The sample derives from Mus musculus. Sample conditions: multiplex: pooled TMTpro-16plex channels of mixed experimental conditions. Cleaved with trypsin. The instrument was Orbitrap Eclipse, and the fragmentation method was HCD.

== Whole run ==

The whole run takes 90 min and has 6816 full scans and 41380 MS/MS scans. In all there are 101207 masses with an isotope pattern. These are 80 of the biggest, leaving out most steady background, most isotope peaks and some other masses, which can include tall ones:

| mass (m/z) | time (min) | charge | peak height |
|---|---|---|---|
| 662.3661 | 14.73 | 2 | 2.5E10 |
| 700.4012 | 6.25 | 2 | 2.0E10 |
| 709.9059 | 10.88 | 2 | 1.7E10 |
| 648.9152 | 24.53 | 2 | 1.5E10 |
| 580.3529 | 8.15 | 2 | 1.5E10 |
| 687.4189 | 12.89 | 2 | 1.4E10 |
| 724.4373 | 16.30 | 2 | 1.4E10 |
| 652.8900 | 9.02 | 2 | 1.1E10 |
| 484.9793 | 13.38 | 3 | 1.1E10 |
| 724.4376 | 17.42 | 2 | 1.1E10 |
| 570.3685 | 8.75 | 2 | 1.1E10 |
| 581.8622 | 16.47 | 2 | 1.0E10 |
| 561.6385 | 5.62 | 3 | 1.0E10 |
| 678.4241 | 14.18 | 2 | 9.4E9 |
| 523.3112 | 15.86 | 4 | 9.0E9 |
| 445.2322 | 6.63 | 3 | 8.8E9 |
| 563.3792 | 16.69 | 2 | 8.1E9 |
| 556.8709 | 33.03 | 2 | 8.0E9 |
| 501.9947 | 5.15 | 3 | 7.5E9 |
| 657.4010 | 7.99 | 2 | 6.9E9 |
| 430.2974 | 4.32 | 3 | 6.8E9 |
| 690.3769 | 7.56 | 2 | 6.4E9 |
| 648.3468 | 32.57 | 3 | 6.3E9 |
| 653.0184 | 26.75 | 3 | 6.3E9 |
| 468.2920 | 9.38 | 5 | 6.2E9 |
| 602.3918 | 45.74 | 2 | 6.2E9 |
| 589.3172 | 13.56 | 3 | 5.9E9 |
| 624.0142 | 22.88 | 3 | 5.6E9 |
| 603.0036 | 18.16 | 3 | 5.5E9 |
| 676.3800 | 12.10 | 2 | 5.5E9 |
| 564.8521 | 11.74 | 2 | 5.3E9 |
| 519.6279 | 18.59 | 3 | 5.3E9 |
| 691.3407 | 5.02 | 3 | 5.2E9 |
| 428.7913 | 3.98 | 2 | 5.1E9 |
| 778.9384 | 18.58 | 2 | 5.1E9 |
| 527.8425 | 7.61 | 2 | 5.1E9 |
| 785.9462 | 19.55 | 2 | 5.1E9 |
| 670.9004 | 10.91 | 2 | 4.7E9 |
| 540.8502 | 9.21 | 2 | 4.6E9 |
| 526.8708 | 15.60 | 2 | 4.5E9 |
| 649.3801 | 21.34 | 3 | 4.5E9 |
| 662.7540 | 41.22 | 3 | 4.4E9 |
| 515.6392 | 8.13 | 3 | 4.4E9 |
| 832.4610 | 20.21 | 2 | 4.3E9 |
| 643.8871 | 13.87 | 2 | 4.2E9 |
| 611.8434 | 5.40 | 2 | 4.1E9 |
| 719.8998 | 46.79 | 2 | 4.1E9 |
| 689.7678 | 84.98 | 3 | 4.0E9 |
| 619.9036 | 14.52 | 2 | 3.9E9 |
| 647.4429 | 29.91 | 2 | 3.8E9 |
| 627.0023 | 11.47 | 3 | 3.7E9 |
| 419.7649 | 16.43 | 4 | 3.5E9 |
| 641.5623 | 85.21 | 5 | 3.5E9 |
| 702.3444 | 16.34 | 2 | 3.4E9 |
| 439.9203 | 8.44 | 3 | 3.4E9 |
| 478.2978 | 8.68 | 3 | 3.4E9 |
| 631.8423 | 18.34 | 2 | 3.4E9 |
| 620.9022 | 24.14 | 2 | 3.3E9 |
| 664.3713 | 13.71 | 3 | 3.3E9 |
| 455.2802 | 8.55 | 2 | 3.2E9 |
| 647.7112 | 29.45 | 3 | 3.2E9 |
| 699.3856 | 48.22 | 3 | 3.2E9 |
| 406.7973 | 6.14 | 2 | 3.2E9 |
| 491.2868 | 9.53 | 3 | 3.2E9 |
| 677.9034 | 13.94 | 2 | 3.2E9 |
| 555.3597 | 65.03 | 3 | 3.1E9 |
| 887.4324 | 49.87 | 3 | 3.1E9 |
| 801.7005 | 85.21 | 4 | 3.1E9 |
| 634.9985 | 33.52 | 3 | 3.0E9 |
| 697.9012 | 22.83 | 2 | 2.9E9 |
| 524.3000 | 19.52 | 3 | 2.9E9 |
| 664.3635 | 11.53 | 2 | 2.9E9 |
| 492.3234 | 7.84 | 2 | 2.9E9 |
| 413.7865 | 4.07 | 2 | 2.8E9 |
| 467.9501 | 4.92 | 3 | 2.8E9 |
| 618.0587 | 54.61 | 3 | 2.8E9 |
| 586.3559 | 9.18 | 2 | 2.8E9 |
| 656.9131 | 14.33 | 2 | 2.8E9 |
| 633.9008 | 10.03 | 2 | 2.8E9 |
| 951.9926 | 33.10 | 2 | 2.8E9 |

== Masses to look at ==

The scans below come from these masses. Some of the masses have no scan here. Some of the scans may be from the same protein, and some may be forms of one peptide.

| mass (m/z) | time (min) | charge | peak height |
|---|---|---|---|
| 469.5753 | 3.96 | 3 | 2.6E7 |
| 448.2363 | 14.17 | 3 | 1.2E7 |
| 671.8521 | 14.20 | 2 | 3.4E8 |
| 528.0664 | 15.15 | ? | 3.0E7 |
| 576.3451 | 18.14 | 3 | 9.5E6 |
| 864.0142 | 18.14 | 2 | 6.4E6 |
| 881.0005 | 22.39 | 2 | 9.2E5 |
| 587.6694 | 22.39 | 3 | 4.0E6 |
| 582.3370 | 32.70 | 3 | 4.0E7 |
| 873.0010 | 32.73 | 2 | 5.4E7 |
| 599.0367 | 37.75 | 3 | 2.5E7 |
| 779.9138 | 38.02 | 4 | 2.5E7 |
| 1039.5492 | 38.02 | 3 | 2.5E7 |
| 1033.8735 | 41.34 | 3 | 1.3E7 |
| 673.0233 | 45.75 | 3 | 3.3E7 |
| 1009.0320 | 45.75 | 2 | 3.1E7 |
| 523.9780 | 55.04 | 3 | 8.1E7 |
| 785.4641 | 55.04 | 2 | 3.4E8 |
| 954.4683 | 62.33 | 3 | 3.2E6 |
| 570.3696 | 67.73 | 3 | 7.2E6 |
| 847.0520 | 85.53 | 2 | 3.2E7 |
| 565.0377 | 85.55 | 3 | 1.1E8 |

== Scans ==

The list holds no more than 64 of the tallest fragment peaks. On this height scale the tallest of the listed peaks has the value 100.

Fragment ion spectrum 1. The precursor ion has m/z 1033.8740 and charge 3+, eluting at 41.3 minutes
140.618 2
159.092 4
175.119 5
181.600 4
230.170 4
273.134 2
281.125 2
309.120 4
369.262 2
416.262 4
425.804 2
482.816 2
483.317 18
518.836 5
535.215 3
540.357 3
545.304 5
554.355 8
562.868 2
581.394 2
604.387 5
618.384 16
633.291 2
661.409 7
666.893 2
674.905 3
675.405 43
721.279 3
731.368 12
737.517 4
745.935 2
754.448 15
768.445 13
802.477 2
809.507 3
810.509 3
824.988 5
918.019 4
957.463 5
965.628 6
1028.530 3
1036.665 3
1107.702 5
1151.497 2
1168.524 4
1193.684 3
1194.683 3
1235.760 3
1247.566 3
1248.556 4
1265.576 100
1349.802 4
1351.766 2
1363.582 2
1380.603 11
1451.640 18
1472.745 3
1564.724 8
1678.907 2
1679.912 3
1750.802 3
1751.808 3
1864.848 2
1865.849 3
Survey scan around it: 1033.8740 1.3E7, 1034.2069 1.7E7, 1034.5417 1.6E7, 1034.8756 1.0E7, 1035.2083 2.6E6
Peptide: (tmtpro)-K(tmtpro)IDAAQNWLADPN(-nh3)GGPEGEEQIR
Probability correct: 70%
Source protein: Vinculin (Vcl, Q64727), if the peptide is right
Peak identities: 175.119 [y1], 416.262 [y3], 545.304 [y4], 731.368 [y6], 957.463 [y8], 1168.524 [y11], 1265.576 [y12], 633.291 [y12++], 1380.603 [y13], 1451.640 [y14], 1564.724 [y15], 1750.802 [y16], 1864.848 [y17], 737.517 [b1], 369.262 [b1++], 425.804 [b2++], 965.628 [b3], 483.317 [b3++], 1036.665 [b4], 518.836 [b4++], 1107.702 [b5], 554.355 [b5++], 1235.760 [b6], 618.384 [b6++], 1349.802 [b7], 675.405 [b7++], 768.445 [b8++], 824.988 [b9++], 918.019 [b11++], 1151.497 [y11-NH3], 1247.566 [y12-H2O], 1248.556 [y12-NH3], 1363.582 [y13-NH3], 666.893 [b7-NH3++], 309.120 [internal PN(-nh3)GG], 535.215 [internal PN(-nh3)GGPE], 159.092 [immonium W], 1751.808 [y16 iso1], 1865.849 [y17 iso1]

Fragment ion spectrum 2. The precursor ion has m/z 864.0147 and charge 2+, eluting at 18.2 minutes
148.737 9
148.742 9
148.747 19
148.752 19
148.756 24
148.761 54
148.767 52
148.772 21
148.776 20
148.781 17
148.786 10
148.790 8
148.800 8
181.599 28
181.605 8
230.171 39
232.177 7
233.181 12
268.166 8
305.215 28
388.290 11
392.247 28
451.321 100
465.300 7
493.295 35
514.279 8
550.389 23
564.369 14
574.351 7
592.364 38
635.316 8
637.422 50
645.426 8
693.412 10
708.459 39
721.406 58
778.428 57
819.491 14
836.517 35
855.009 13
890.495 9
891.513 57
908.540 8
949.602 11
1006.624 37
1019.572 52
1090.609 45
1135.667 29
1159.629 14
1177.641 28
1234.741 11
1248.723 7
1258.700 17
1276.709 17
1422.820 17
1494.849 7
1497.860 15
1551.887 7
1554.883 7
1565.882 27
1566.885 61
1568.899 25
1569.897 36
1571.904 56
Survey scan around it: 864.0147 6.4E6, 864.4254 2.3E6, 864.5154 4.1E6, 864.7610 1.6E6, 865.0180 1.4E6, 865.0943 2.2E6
Peptide: (tmtpro)-STVEGIQASVK(tmtpro)
Probability correct: 99%
Source protein: Vinculin (Vcl, Q64727)
Peak identities: 451.321 [y1], 550.389 [y2], 637.422 [y3], 708.459 [y4], 836.517 [y5], 949.602 [y6], 1006.624 [y7], 1135.667 [y8], 1234.741 [y9], 392.247 [b1], 493.295 [b2], 592.364 [b3], 721.406 [b4], 778.428 [b5], 891.513 [b6], 1019.572 [b7], 1090.609 [b8], 1177.641 [b9], 1276.709 [b10], 819.491 [y5-NH3], 574.351 [b3-H2O], 1159.629 [b9-H2O], 1258.700 [b10-H2O], 465.300 [a2], 564.369 [a3], 693.412 [a4], 855.009 [parent-H2O++], 305.215 [cleaved tag]

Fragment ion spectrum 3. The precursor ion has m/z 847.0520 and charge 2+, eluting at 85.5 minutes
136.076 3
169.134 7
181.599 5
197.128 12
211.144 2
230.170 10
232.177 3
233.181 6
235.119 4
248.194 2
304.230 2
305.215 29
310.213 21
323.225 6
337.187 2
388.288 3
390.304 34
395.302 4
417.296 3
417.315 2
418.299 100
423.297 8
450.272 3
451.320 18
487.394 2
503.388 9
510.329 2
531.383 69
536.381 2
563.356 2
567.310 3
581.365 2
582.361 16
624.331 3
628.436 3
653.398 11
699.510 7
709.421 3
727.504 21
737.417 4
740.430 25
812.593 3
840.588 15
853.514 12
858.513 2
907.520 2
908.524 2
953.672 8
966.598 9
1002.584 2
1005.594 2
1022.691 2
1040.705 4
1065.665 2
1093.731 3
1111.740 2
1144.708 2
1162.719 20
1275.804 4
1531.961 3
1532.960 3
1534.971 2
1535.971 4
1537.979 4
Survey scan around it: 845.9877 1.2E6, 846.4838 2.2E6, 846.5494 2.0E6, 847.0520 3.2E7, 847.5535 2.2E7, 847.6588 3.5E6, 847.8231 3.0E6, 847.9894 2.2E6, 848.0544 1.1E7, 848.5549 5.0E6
Peptide: (tmtpro)-LLPVLISAMK(tmtpro)
Probability correct: 99%
Source protein: Vinculin (Vcl, Q64727)
Peak identities: 451.320 [y1], 582.361 [y2], 653.398 [y3], 740.430 [y4], 853.514 [y5], 966.598 [y6], 1065.665 [y7], 1162.719 [y8], 1275.804 [y9], 418.299 [b1], 531.383 [b2], 628.436 [b3], 727.504 [b4], 840.588 [b5], 953.672 [b6], 1040.705 [b7], 1111.740 [b8], 1144.708 [y8-H2O], 1022.691 [b7-H2O], 1093.731 [b8-H2O], 390.304 [a1], 503.388 [a2], 699.510 [a4], 812.593 [a5], 169.134 [internal PV-CO], 197.128 [internal PV], 211.144 [internal LP], 310.213 [internal LPV], 423.297 [internal LPVL], 510.329 [internal PVLIS], 581.365 [internal PVLISA], 305.215 [cleaved tag]

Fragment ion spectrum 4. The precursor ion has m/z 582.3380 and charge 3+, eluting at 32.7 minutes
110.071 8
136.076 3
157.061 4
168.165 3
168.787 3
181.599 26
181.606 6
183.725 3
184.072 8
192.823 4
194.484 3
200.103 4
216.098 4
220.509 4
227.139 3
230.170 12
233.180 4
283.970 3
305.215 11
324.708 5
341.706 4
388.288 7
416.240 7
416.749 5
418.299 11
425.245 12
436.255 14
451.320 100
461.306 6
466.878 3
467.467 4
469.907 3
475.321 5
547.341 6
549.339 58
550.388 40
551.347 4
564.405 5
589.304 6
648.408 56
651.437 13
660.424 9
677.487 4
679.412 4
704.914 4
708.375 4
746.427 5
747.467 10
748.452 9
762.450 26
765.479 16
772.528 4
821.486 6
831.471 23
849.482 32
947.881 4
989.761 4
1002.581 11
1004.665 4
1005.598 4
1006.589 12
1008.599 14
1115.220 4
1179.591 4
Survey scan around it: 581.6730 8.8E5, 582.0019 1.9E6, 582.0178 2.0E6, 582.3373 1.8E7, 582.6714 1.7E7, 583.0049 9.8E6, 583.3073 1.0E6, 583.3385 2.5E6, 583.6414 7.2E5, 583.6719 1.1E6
Peptide: (tmtpro)-MLVNSMNTVK(tmtpro)
Probability correct: 99%
Source protein: Vinculin (Vcl, Q64727)
Peak identities: 451.320 [y1], 550.388 [y2], 651.437 [y3], 765.479 [y4], 436.255 [b1], 549.339 [b2], 648.408 [b3], 762.450 [b4], 849.482 [b5], 747.467 [y4-H2O], 748.452 [y4-NH3], 831.471 [b5-H2O], 821.486 [a5], 216.098 [internal NT], 305.215 [cleaved tag]

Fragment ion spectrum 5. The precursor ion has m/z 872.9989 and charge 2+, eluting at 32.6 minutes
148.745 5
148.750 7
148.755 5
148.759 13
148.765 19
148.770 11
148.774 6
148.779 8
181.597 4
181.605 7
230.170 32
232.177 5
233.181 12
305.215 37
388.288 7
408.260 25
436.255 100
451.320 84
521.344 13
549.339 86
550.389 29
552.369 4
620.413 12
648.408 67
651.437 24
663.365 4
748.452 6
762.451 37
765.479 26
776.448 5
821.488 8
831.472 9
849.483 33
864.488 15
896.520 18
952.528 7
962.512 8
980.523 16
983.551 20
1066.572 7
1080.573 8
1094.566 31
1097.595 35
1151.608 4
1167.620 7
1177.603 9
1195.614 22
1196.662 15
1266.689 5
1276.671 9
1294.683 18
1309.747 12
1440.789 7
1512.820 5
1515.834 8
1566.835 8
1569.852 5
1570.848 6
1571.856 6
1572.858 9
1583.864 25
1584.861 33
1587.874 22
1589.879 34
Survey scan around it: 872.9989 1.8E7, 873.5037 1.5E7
The same neutral mass as scan 4, in a different charge state and at about the same time. Shared peaks include scan 4's b2, b3, b4, b5, y1, y2, y3 and y4.
Peptide: (tmtpro)-MLVNSMNTVK(tmtpro)
Probability correct: 99%
Source protein: Vinculin (Vcl, Q64727)
Peak identities: 451.320 [y1], 550.389 [y2], 651.437 [y3], 765.479 [y4], 896.520 [y5], 983.551 [y6], 1097.595 [y7], 1196.662 [y8], 1309.747 [y9], 436.255 [b1], 549.339 [b2], 648.408 [b3], 762.451 [b4], 849.483 [b5], 980.523 [b6], 1094.566 [b7], 1195.614 [b8], 1294.683 [b9], 748.452 [y4-NH3], 1080.573 [y7-NH3], 831.472 [b5-H2O], 962.512 [b6-H2O], 1177.603 [b8-H2O], 1276.671 [b9-H2O], 408.260 [a1], 521.344 [a2], 620.413 [a3], 821.488 [a5], 952.528 [a6], 1066.572 [a7], 1167.620 [a8], 1266.689 [a9], 864.488 [parent-NH3++], 305.215 [cleaved tag]

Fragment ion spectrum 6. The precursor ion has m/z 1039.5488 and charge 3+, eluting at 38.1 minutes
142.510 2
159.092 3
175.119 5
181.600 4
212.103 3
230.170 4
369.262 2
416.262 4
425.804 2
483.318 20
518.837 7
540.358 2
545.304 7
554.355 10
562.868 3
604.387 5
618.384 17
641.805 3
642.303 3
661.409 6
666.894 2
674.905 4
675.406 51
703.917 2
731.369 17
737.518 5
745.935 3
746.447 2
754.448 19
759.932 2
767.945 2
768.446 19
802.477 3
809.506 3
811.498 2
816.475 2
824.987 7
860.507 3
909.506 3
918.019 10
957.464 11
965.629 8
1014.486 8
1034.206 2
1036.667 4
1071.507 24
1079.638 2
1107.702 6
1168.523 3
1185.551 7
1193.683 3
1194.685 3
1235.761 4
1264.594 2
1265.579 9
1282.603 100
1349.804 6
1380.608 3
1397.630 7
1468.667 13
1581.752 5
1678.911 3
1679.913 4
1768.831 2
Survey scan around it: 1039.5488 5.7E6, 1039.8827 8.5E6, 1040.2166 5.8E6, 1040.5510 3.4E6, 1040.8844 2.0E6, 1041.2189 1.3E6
Peptide: (tmtpro)-K(tmtpro)IDAAQNWLADPNGGPEGEEQIR
Probability correct: 99%
Source protein: Vinculin (Vcl, Q64727)
Peak identities: 175.119 [y1], 416.262 [y3], 545.304 [y4], 731.369 [y6], 957.464 [y8], 1014.486 [y9], 1071.507 [y10], 1185.551 [y11], 1282.603 [y12], 641.805 [y12++], 1397.630 [y13], 1468.667 [y14], 1581.752 [y15], 737.518 [b1], 369.262 [b1++], 425.804 [b2++], 965.629 [b3], 483.318 [b3++], 1036.667 [b4], 518.837 [b4++], 1107.702 [b5], 554.355 [b5++], 1235.761 [b6], 618.384 [b6++], 1349.804 [b7], 675.406 [b7++], 768.446 [b8++], 824.987 [b9++], 860.507 [b10++], 918.019 [b11++], 1168.523 [y11-NH3], 1264.594 [y12-H2O], 1265.579 [y12-NH3], 1380.608 [y13-NH3], 666.894 [b7-NH3++], 759.932 [b8-NH3++], 816.475 [b9-NH3++], 909.506 [b11-NH3++], 212.103 [internal PN], 159.092 [immonium W], 642.303 [y12++ iso1]

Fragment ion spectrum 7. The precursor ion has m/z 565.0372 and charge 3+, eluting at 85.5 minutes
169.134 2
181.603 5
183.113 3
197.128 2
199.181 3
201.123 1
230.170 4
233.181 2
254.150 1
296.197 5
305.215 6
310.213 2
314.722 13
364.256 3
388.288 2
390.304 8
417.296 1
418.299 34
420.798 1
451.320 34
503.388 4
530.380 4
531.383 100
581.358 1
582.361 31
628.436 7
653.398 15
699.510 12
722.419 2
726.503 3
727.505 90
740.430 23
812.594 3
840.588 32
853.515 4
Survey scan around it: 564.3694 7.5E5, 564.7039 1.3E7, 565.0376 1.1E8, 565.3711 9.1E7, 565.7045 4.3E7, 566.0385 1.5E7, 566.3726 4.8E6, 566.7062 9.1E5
Same neutral mass as scan 3, at another charge and at about the same time. Recurring here: scan 3's b3, b4, b5, y1, y2, y3, y4 and y5.
Peptide: (tmtpro)-LLPVLISAMK(tmtpro)
Probability correct: 99%
Source protein: Vinculin (Vcl, Q64727)
Peak identities: 451.320 [y1], 582.361 [y2], 653.398 [y3], 740.430 [y4], 853.515 [y5], 418.299 [b1], 531.383 [b2], 628.436 [b3], 727.505 [b4], 840.588 [b5], 722.419 [y4-H2O], 390.304 [a1], 503.388 [a2], 699.510 [a4], 812.594 [a5], 169.134 [internal PV-CO], 183.113 [internal IS-H2O], 197.128 [internal PV], 201.123 [internal IS], 310.213 [internal LPV], 305.215 [cleaved tag]

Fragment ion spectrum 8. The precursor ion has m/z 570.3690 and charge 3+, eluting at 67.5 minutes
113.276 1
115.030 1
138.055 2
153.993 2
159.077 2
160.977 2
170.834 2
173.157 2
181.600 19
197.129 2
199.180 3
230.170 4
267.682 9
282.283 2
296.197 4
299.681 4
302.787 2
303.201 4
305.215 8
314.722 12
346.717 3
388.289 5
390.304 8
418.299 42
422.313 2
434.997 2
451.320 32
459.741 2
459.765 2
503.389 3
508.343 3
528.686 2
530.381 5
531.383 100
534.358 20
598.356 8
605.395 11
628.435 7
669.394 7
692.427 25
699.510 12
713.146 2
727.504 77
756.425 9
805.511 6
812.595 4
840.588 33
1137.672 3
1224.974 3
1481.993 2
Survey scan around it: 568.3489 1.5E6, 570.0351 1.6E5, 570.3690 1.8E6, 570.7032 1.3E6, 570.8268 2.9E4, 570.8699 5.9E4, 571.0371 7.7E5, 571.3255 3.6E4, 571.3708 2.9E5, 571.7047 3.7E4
Compared with scan 7, the neutral mass is about 16.00 Da heavier. The peaks in common include scan 7's b1, b2, b3, b4, b5 and y1. Moved by the same mass: scan 7's y2 to 598.356, y3 to 669.394, y4 to 756.425.
Peptide: (tmtpro)-LLPVLISAM(ox)K(tmtpro)
Probability correct: 99%
Source protein: Vinculin (Vcl, Q64727)
Peak identities: 451.320 [y1], 598.356 [y2], 299.681 [y2++], 669.394 [y3], 756.425 [y4], 418.299 [b1], 531.383 [b2], 628.435 [b3], 727.504 [b4], 840.588 [b5], 534.358 [y2-CH4SO], 267.682 [y2-CH4SO++], 605.395 [y3-CH4SO], 692.427 [y4-CH4SO], 805.511 [y5-CH4SO], 390.304 [a1], 503.389 [a2], 699.510 [a4], 812.595 [a5], 159.077 [internal SA], 197.129 [internal PV], 305.215 [cleaved tag]

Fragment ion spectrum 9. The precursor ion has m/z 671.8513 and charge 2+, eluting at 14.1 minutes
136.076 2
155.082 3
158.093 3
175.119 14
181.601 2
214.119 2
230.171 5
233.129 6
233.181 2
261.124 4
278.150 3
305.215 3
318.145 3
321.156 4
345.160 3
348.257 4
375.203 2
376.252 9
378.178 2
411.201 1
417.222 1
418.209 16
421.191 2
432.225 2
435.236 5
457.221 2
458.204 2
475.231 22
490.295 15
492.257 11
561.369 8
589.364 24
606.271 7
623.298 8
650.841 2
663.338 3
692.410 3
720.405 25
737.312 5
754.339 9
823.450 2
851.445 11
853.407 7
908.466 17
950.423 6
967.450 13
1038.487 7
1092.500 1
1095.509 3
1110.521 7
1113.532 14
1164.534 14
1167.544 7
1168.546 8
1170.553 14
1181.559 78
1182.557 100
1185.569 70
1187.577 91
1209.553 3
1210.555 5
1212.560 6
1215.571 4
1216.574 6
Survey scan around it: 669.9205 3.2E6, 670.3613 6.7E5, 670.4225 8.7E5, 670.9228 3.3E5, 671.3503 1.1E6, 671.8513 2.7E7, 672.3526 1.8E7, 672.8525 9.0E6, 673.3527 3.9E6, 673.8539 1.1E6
Peptide: (tmtpro)-ANVMMGPYR
Probability correct: 99%
Source protein: Vinculin (Vcl, Q64727)
Peak identities: 175.119 [y1], 435.236 [y3], 492.257 [y4], 623.298 [y5], 754.339 [y6], 853.407 [y7], 967.450 [y8], 376.252 [b1], 490.295 [b2], 589.364 [b3], 720.405 [b4], 851.445 [b5], 908.466 [b6], 158.093 [y1-NH3], 321.156 [y2-NH3], 417.222 [y3-H2O], 418.209 [y3-NH3], 475.231 [y4-NH3], 606.271 [y5-NH3], 737.312 [y6-NH3], 950.423 [y8-NH3], 348.257 [a1], 561.369 [a3], 692.410 [a4], 823.450 [a5], 663.338 [parent-NH3++], 318.145 [internal GPY], 345.160 [internal NVM], 136.076 [immonium Y], 305.215 [cleaved tag]

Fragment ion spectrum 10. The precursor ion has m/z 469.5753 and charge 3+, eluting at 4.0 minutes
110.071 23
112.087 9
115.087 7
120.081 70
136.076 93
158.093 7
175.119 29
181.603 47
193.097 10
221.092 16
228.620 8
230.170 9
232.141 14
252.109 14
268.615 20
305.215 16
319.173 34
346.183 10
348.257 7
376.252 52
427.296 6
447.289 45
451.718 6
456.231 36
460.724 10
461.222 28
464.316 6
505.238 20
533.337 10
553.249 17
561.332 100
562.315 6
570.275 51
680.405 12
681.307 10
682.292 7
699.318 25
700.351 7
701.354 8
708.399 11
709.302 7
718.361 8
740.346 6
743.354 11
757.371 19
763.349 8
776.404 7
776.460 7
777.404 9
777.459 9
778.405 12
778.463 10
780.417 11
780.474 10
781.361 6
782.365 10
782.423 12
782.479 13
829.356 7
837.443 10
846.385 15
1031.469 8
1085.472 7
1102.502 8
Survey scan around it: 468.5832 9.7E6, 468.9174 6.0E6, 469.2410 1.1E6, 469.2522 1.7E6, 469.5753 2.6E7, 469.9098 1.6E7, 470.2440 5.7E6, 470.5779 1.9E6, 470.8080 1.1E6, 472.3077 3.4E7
Peptide: (tmtpro)-AANFENHSGR
Probability correct: 99%
Source protein: Vinculin (Vcl, Q64727)
Peak identities: 175.119 [y1], 232.141 [y2], 319.173 [y3], 456.231 [y4], 228.620 [y4++], 570.275 [y5], 699.318 [y6], 846.385 [y7], 1031.469 [y9], 376.252 [b1], 447.289 [b2], 561.332 [b3], 708.399 [b4], 837.443 [b5], 158.093 [y1-NH3], 553.249 [y5-NH3], 681.307 [y6-H2O], 682.292 [y6-NH3], 829.356 [y7-NH3], 348.257 [a1], 533.337 [a3], 680.405 [a4], 252.109 [internal NH], 110.071 [immonium H], 112.087 [immonium R-NH3], 120.081 [immonium F], 305.215 [cleaved tag]

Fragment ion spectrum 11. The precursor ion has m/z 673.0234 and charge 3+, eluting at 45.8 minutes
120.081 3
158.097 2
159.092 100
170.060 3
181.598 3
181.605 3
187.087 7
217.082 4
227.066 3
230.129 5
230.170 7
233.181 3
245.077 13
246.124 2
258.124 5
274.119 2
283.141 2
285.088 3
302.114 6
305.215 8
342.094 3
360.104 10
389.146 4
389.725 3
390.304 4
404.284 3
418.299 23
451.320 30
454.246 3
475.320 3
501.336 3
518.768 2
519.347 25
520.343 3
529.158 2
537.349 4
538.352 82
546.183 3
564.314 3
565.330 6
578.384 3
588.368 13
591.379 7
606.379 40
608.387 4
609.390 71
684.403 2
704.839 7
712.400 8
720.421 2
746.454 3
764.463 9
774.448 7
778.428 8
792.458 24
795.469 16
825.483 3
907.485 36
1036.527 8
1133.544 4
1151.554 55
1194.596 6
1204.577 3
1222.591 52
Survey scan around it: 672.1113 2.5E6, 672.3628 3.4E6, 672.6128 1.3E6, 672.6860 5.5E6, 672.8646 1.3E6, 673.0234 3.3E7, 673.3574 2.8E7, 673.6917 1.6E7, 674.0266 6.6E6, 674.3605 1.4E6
Peptide: (tmtpro)-LTSWDEDAWASK(tmtpro)
Probability correct: 99%
Source protein: Vinculin (Vcl, Q64727)
Peak identities: 451.320 [y1], 538.352 [y2], 609.390 [y3], 795.469 [y4], 418.299 [b1], 519.347 [b2], 606.379 [b3], 792.458 [b4], 907.485 [b5], 1036.527 [b6], 1151.554 [b7], 1222.591 [b8], 520.343 [y2-H2O], 591.379 [y3-H2O], 389.725 [y4-NH3++], 501.336 [b2-H2O], 588.368 [b3-H2O], 774.448 [b4-H2O], 1133.544 [b7-H2O], 1204.577 [b8-H2O], 390.304 [a1], 578.384 [a3], 764.463 [a4], 1194.596 [a8], 217.082 [internal DE-CO], 227.066 [internal DE-H2O], 230.129 [internal AW-CO], 245.077 [internal DE], 246.124 [internal SW-CO], 258.124 [internal AW], 274.119 [internal SW], 302.114 [internal WD], 342.094 [internal DED-H2O], 360.104 [internal DED], 389.146 [internal SWD], 546.183 [internal WDED], 159.092 [immonium W], 305.215 [cleaved tag]

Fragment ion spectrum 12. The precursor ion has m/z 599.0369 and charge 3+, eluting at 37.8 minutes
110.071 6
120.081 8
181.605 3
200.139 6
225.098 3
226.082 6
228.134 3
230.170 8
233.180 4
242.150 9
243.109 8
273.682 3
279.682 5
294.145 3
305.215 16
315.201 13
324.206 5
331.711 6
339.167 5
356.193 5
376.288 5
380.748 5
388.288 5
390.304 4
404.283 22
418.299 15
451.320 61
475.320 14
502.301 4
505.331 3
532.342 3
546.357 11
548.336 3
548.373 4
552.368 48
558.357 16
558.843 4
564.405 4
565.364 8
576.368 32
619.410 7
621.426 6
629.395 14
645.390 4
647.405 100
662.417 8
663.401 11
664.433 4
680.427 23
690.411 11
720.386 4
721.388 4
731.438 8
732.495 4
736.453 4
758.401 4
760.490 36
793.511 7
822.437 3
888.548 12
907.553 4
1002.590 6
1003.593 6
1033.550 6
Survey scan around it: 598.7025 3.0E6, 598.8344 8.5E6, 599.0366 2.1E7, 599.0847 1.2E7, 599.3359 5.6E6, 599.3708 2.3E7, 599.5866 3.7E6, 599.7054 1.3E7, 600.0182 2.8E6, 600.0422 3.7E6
Peptide: (tmtpro)-VATALQNLQTK(tmtpro)
Probability correct: 99%
Source protein: Vinculin (Vcl, Q64727)
Peak identities: 451.320 [y1], 552.368 [y2], 680.427 [y3], 793.511 [y4], 907.553 [y5], 404.283 [b1], 475.320 [b2], 576.368 [b3], 647.405 [b4], 760.490 [b5], 888.548 [b6], 1002.590 [b7], 662.417 [y3-H2O], 663.401 [y3-NH3], 331.711 [y3-H2O++], 558.357 [b3-H2O], 629.395 [b4-H2O], 376.288 [a1], 548.373 [a3], 619.410 [a4], 732.495 [a5], 200.139 [internal NL-CO], 228.134 [internal NL], 242.150 [internal LQ], 243.109 [internal QN], 356.193 [internal LQN], 305.215 [cleaved tag], 1003.593 [b7 iso1]

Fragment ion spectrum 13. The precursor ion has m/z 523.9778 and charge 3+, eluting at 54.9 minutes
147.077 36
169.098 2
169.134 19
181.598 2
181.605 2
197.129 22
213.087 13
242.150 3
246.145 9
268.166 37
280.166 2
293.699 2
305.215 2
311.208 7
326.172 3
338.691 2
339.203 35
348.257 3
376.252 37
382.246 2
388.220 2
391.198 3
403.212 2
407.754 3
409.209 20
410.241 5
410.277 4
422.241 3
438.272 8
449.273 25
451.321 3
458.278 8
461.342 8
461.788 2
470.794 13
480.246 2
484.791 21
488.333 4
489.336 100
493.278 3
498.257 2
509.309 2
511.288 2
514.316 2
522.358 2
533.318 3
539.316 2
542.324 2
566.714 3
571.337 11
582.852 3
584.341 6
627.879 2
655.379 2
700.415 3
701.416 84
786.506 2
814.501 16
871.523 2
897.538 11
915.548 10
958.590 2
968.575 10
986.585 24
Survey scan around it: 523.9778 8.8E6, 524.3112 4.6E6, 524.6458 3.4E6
Peptide: (tmtpro)-AIPDLTAPVAAVQ
Probability correct: 99%
Source protein: Vinculin (Vcl, Q64727)
Peak identities: 147.077 [y1], 246.145 [y2], 388.220 [y4], 584.341 [y6], 655.379 [y7], 376.252 [b1], 489.336 [b2], 701.416 [b4], 814.501 [b5], 915.548 [b6], 986.585 [b7], 897.538 [b6-H2O], 968.575 [b7-H2O], 348.257 [a1], 461.342 [a2], 786.506 [a5], 958.590 [a7], 169.098 [internal AP], 169.134 [internal PV-CO], 197.129 [internal PV], 213.087 [internal PD], 242.150 [internal VAA], 268.166 [internal APV], 326.172 [internal IPD], 339.203 [internal APVA], 438.272 [internal PVAAV], 498.257 [internal PDLTA], 305.215 [cleaved tag]

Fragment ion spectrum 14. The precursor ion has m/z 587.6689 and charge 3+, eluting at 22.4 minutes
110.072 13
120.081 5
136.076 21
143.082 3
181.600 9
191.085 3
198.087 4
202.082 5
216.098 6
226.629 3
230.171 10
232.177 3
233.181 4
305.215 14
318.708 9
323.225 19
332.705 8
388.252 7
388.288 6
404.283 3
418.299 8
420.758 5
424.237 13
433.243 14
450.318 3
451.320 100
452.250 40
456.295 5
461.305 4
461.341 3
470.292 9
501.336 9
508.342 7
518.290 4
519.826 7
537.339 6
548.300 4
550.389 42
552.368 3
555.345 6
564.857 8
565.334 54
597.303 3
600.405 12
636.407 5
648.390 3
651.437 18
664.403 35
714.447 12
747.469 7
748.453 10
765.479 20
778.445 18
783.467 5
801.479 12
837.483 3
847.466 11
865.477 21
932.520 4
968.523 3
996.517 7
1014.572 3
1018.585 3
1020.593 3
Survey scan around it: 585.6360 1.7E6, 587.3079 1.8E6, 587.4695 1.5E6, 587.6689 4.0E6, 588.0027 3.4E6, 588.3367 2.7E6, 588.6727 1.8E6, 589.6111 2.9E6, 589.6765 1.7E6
Against scan 4, the neutral mass is about 15.99 Da heavier. Shared peaks include that scan's y1, y2, y3 and y4. Shifted by that mass: that scan's b1 to 452.250, b2 to 565.334, b3 to 664.403, b4 to 778.445, b5 to 865.477.
Peptide: (tmtpro)-M(ox)LVNSMNTVK(tmtpro)
Probability correct: 99%
Source protein: Vinculin (Vcl, Q64727)
Peak identities: 451.320 [y1], 550.389 [y2], 651.437 [y3], 765.479 [y4], 452.250 [b1], 565.334 [b2], 664.403 [b3], 778.445 [b4], 865.477 [b5], 996.517 [b6], 747.469 [y4-H2O], 748.453 [y4-NH3], 501.336 [b2-CH4SO], 600.405 [b3-CH4SO], 714.447 [b4-CH4SO], 801.479 [b5-CH4SO], 847.466 [b5-H2O], 932.520 [b6-CH4SO], 537.339 [a2], 636.407 [a3], 837.483 [a5], 968.523 [a6], 198.087 [internal NT-H2O], 202.082 [internal NS], 216.098 [internal NT], 305.215 [cleaved tag]

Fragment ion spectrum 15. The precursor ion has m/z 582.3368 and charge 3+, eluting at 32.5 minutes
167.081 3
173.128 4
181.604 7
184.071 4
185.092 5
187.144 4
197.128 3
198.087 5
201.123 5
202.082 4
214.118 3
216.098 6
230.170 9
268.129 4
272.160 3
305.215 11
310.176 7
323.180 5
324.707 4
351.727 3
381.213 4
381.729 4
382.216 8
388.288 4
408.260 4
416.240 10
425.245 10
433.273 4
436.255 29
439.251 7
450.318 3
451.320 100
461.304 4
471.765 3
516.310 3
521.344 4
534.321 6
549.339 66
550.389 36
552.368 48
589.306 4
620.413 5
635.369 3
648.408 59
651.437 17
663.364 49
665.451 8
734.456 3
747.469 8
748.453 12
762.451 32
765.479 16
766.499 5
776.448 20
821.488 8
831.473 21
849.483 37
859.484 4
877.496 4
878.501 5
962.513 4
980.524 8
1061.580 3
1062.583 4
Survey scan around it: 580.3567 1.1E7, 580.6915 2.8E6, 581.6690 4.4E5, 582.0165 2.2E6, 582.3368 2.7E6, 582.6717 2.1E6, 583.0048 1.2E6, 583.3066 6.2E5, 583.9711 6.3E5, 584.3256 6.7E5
The same precursor as scan 4 and at about the same time. Recurring here: scan 4's b2, b3, b4, b5, y1, y2, y3 and y4.
Peptide: (tmtpro)-MLVNSMNTVK(tmtpro)
Probability correct: 99%
Source protein: Vinculin (Vcl, Q64727)
Peak identities: 451.320 [y1], 550.389 [y2], 651.437 [y3], 765.479 [y4], 436.255 [b1], 549.339 [b2], 648.408 [b3], 762.451 [b4], 849.483 [b5], 980.524 [b6], 747.469 [y4-H2O], 748.453 [y4-NH3], 878.501 [y5-H2O], 831.473 [b5-H2O], 962.513 [b6-H2O], 408.260 [a1], 521.344 [a2], 620.413 [a3], 734.456 [a4], 821.488 [a5], 173.128 [internal TV-CO], 184.071 [internal NS-H2O], 198.087 [internal NT-H2O], 201.123 [internal TV], 202.082 [internal NS], 214.118 [internal VN], 216.098 [internal NT], 305.215 [cleaved tag]

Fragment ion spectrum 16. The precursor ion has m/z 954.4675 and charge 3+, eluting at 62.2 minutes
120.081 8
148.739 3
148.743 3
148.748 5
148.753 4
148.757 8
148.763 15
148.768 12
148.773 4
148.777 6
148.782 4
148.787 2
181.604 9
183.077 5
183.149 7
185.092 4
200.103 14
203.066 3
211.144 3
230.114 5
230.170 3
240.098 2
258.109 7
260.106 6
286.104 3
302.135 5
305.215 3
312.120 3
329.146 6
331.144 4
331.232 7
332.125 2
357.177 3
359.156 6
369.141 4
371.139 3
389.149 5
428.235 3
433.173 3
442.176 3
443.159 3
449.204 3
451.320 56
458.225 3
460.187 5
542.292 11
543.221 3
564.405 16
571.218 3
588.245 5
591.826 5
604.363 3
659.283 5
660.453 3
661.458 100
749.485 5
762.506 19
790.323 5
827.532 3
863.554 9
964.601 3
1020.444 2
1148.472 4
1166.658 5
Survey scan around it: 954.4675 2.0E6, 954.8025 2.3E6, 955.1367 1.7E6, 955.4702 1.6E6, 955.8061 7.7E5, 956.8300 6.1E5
Peptide: AQMQEAMTQEVSDVFSDTTTPIK(tmtpro)
Probability correct: 95%
Source protein: Vinculin (Vcl, Q64727)
Peak identities: 451.320 [y1], 564.405 [y2], 661.458 [y3], 331.232 [y3++], 762.506 [y4], 863.554 [y5], 964.601 [y6], 1166.658 [y8], 200.103 [b2], 331.144 [b3], 588.245 [b5], 659.283 [b6], 790.323 [b7], 1148.472 [b10], 183.077 [b2-NH3], 442.176 [b4-NH3], 571.218 [b5-NH3], 183.149 [internal PI-CO], 203.066 [internal SD], 211.144 [internal PI], 230.114 [internal TQ], 240.098 [internal QE-H2O], 258.109 [internal QE], 260.106 [internal QM], 302.135 [internal VSD], 329.146 [internal QEA], 332.125 [internal EAM], 357.177 [internal QEV], 359.156 [internal TQE], 371.139 [internal MQE-H2O], 389.149 [internal MQE], 433.173 [internal EAMT], 449.204 [internal SDVF], 458.225 [internal TQEV], 460.187 [internal MQEA], 120.081 [immonium F], 305.215 [cleaved tag]

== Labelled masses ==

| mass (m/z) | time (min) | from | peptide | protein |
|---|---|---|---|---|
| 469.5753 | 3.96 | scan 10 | (tmtpro)-AANFENHSGR | Vcl |
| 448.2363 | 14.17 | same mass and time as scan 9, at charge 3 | (tmtpro)-ANVMMGPYR | Vcl |
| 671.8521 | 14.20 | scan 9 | (tmtpro)-ANVMMGPYR | Vcl |
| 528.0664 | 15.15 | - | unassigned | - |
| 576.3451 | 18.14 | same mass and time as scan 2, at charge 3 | (tmtpro)-STVEGIQASVK(tmtpro) | Vcl |
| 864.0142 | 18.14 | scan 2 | (tmtpro)-STVEGIQASVK(tmtpro) | Vcl |
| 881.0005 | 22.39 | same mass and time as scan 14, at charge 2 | (tmtpro)-M(ox)LVNSMNTVK(tmtpro) | Vcl |
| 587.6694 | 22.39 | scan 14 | (tmtpro)-M(ox)LVNSMNTVK(tmtpro) | Vcl |
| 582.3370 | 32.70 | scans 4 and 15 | (tmtpro)-MLVNSMNTVK(tmtpro) | Vcl |
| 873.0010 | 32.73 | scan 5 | (tmtpro)-MLVNSMNTVK(tmtpro) | Vcl |
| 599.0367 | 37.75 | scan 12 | (tmtpro)-VATALQNLQTK(tmtpro) | Vcl |
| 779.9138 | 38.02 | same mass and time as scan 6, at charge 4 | (tmtpro)-K(tmtpro)IDAAQNWLADPNGGPEGEEQIR | Vcl |
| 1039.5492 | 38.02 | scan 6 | (tmtpro)-K(tmtpro)IDAAQNWLADPNGGPEGEEQIR | Vcl |
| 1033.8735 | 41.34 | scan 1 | (tmtpro)-K(tmtpro)IDAAQNWLADPN(-nh3)GGPEGEEQIR (uncertain) | Vcl, if the peptide is right |
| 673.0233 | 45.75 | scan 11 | (tmtpro)-LTSWDEDAWASK(tmtpro) | Vcl |
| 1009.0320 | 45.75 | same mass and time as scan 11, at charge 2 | (tmtpro)-LTSWDEDAWASK(tmtpro) | Vcl |
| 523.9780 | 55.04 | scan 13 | (tmtpro)-AIPDLTAPVAAVQ | Vcl |
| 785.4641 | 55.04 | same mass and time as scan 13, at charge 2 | (tmtpro)-AIPDLTAPVAAVQ | Vcl |
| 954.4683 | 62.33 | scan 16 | AQMQEAMTQEVSDVFSDTTTPIK(tmtpro) | Vcl |
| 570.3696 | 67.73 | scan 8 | (tmtpro)-LLPVLISAM(ox)K(tmtpro) | Vcl |
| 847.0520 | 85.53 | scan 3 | (tmtpro)-LLPVLISAMK(tmtpro) | Vcl |
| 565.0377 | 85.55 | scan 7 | (tmtpro)-LLPVLISAMK(tmtpro) | Vcl |

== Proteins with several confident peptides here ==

- Scans 2, 3, 4, 5, 6, 7, 8, 9, 10, 11, 12, 13, 14, 15 and 16: 10 peptides of Vinculin (Vcl, Q64727). These scans cover residues 36-48, 190-199, 201-210, 250-261, 387-409, 466-476, 530-538, 585-607, 630-639 and 656-666 of its 1066 residues. Scan 1 may belong here too.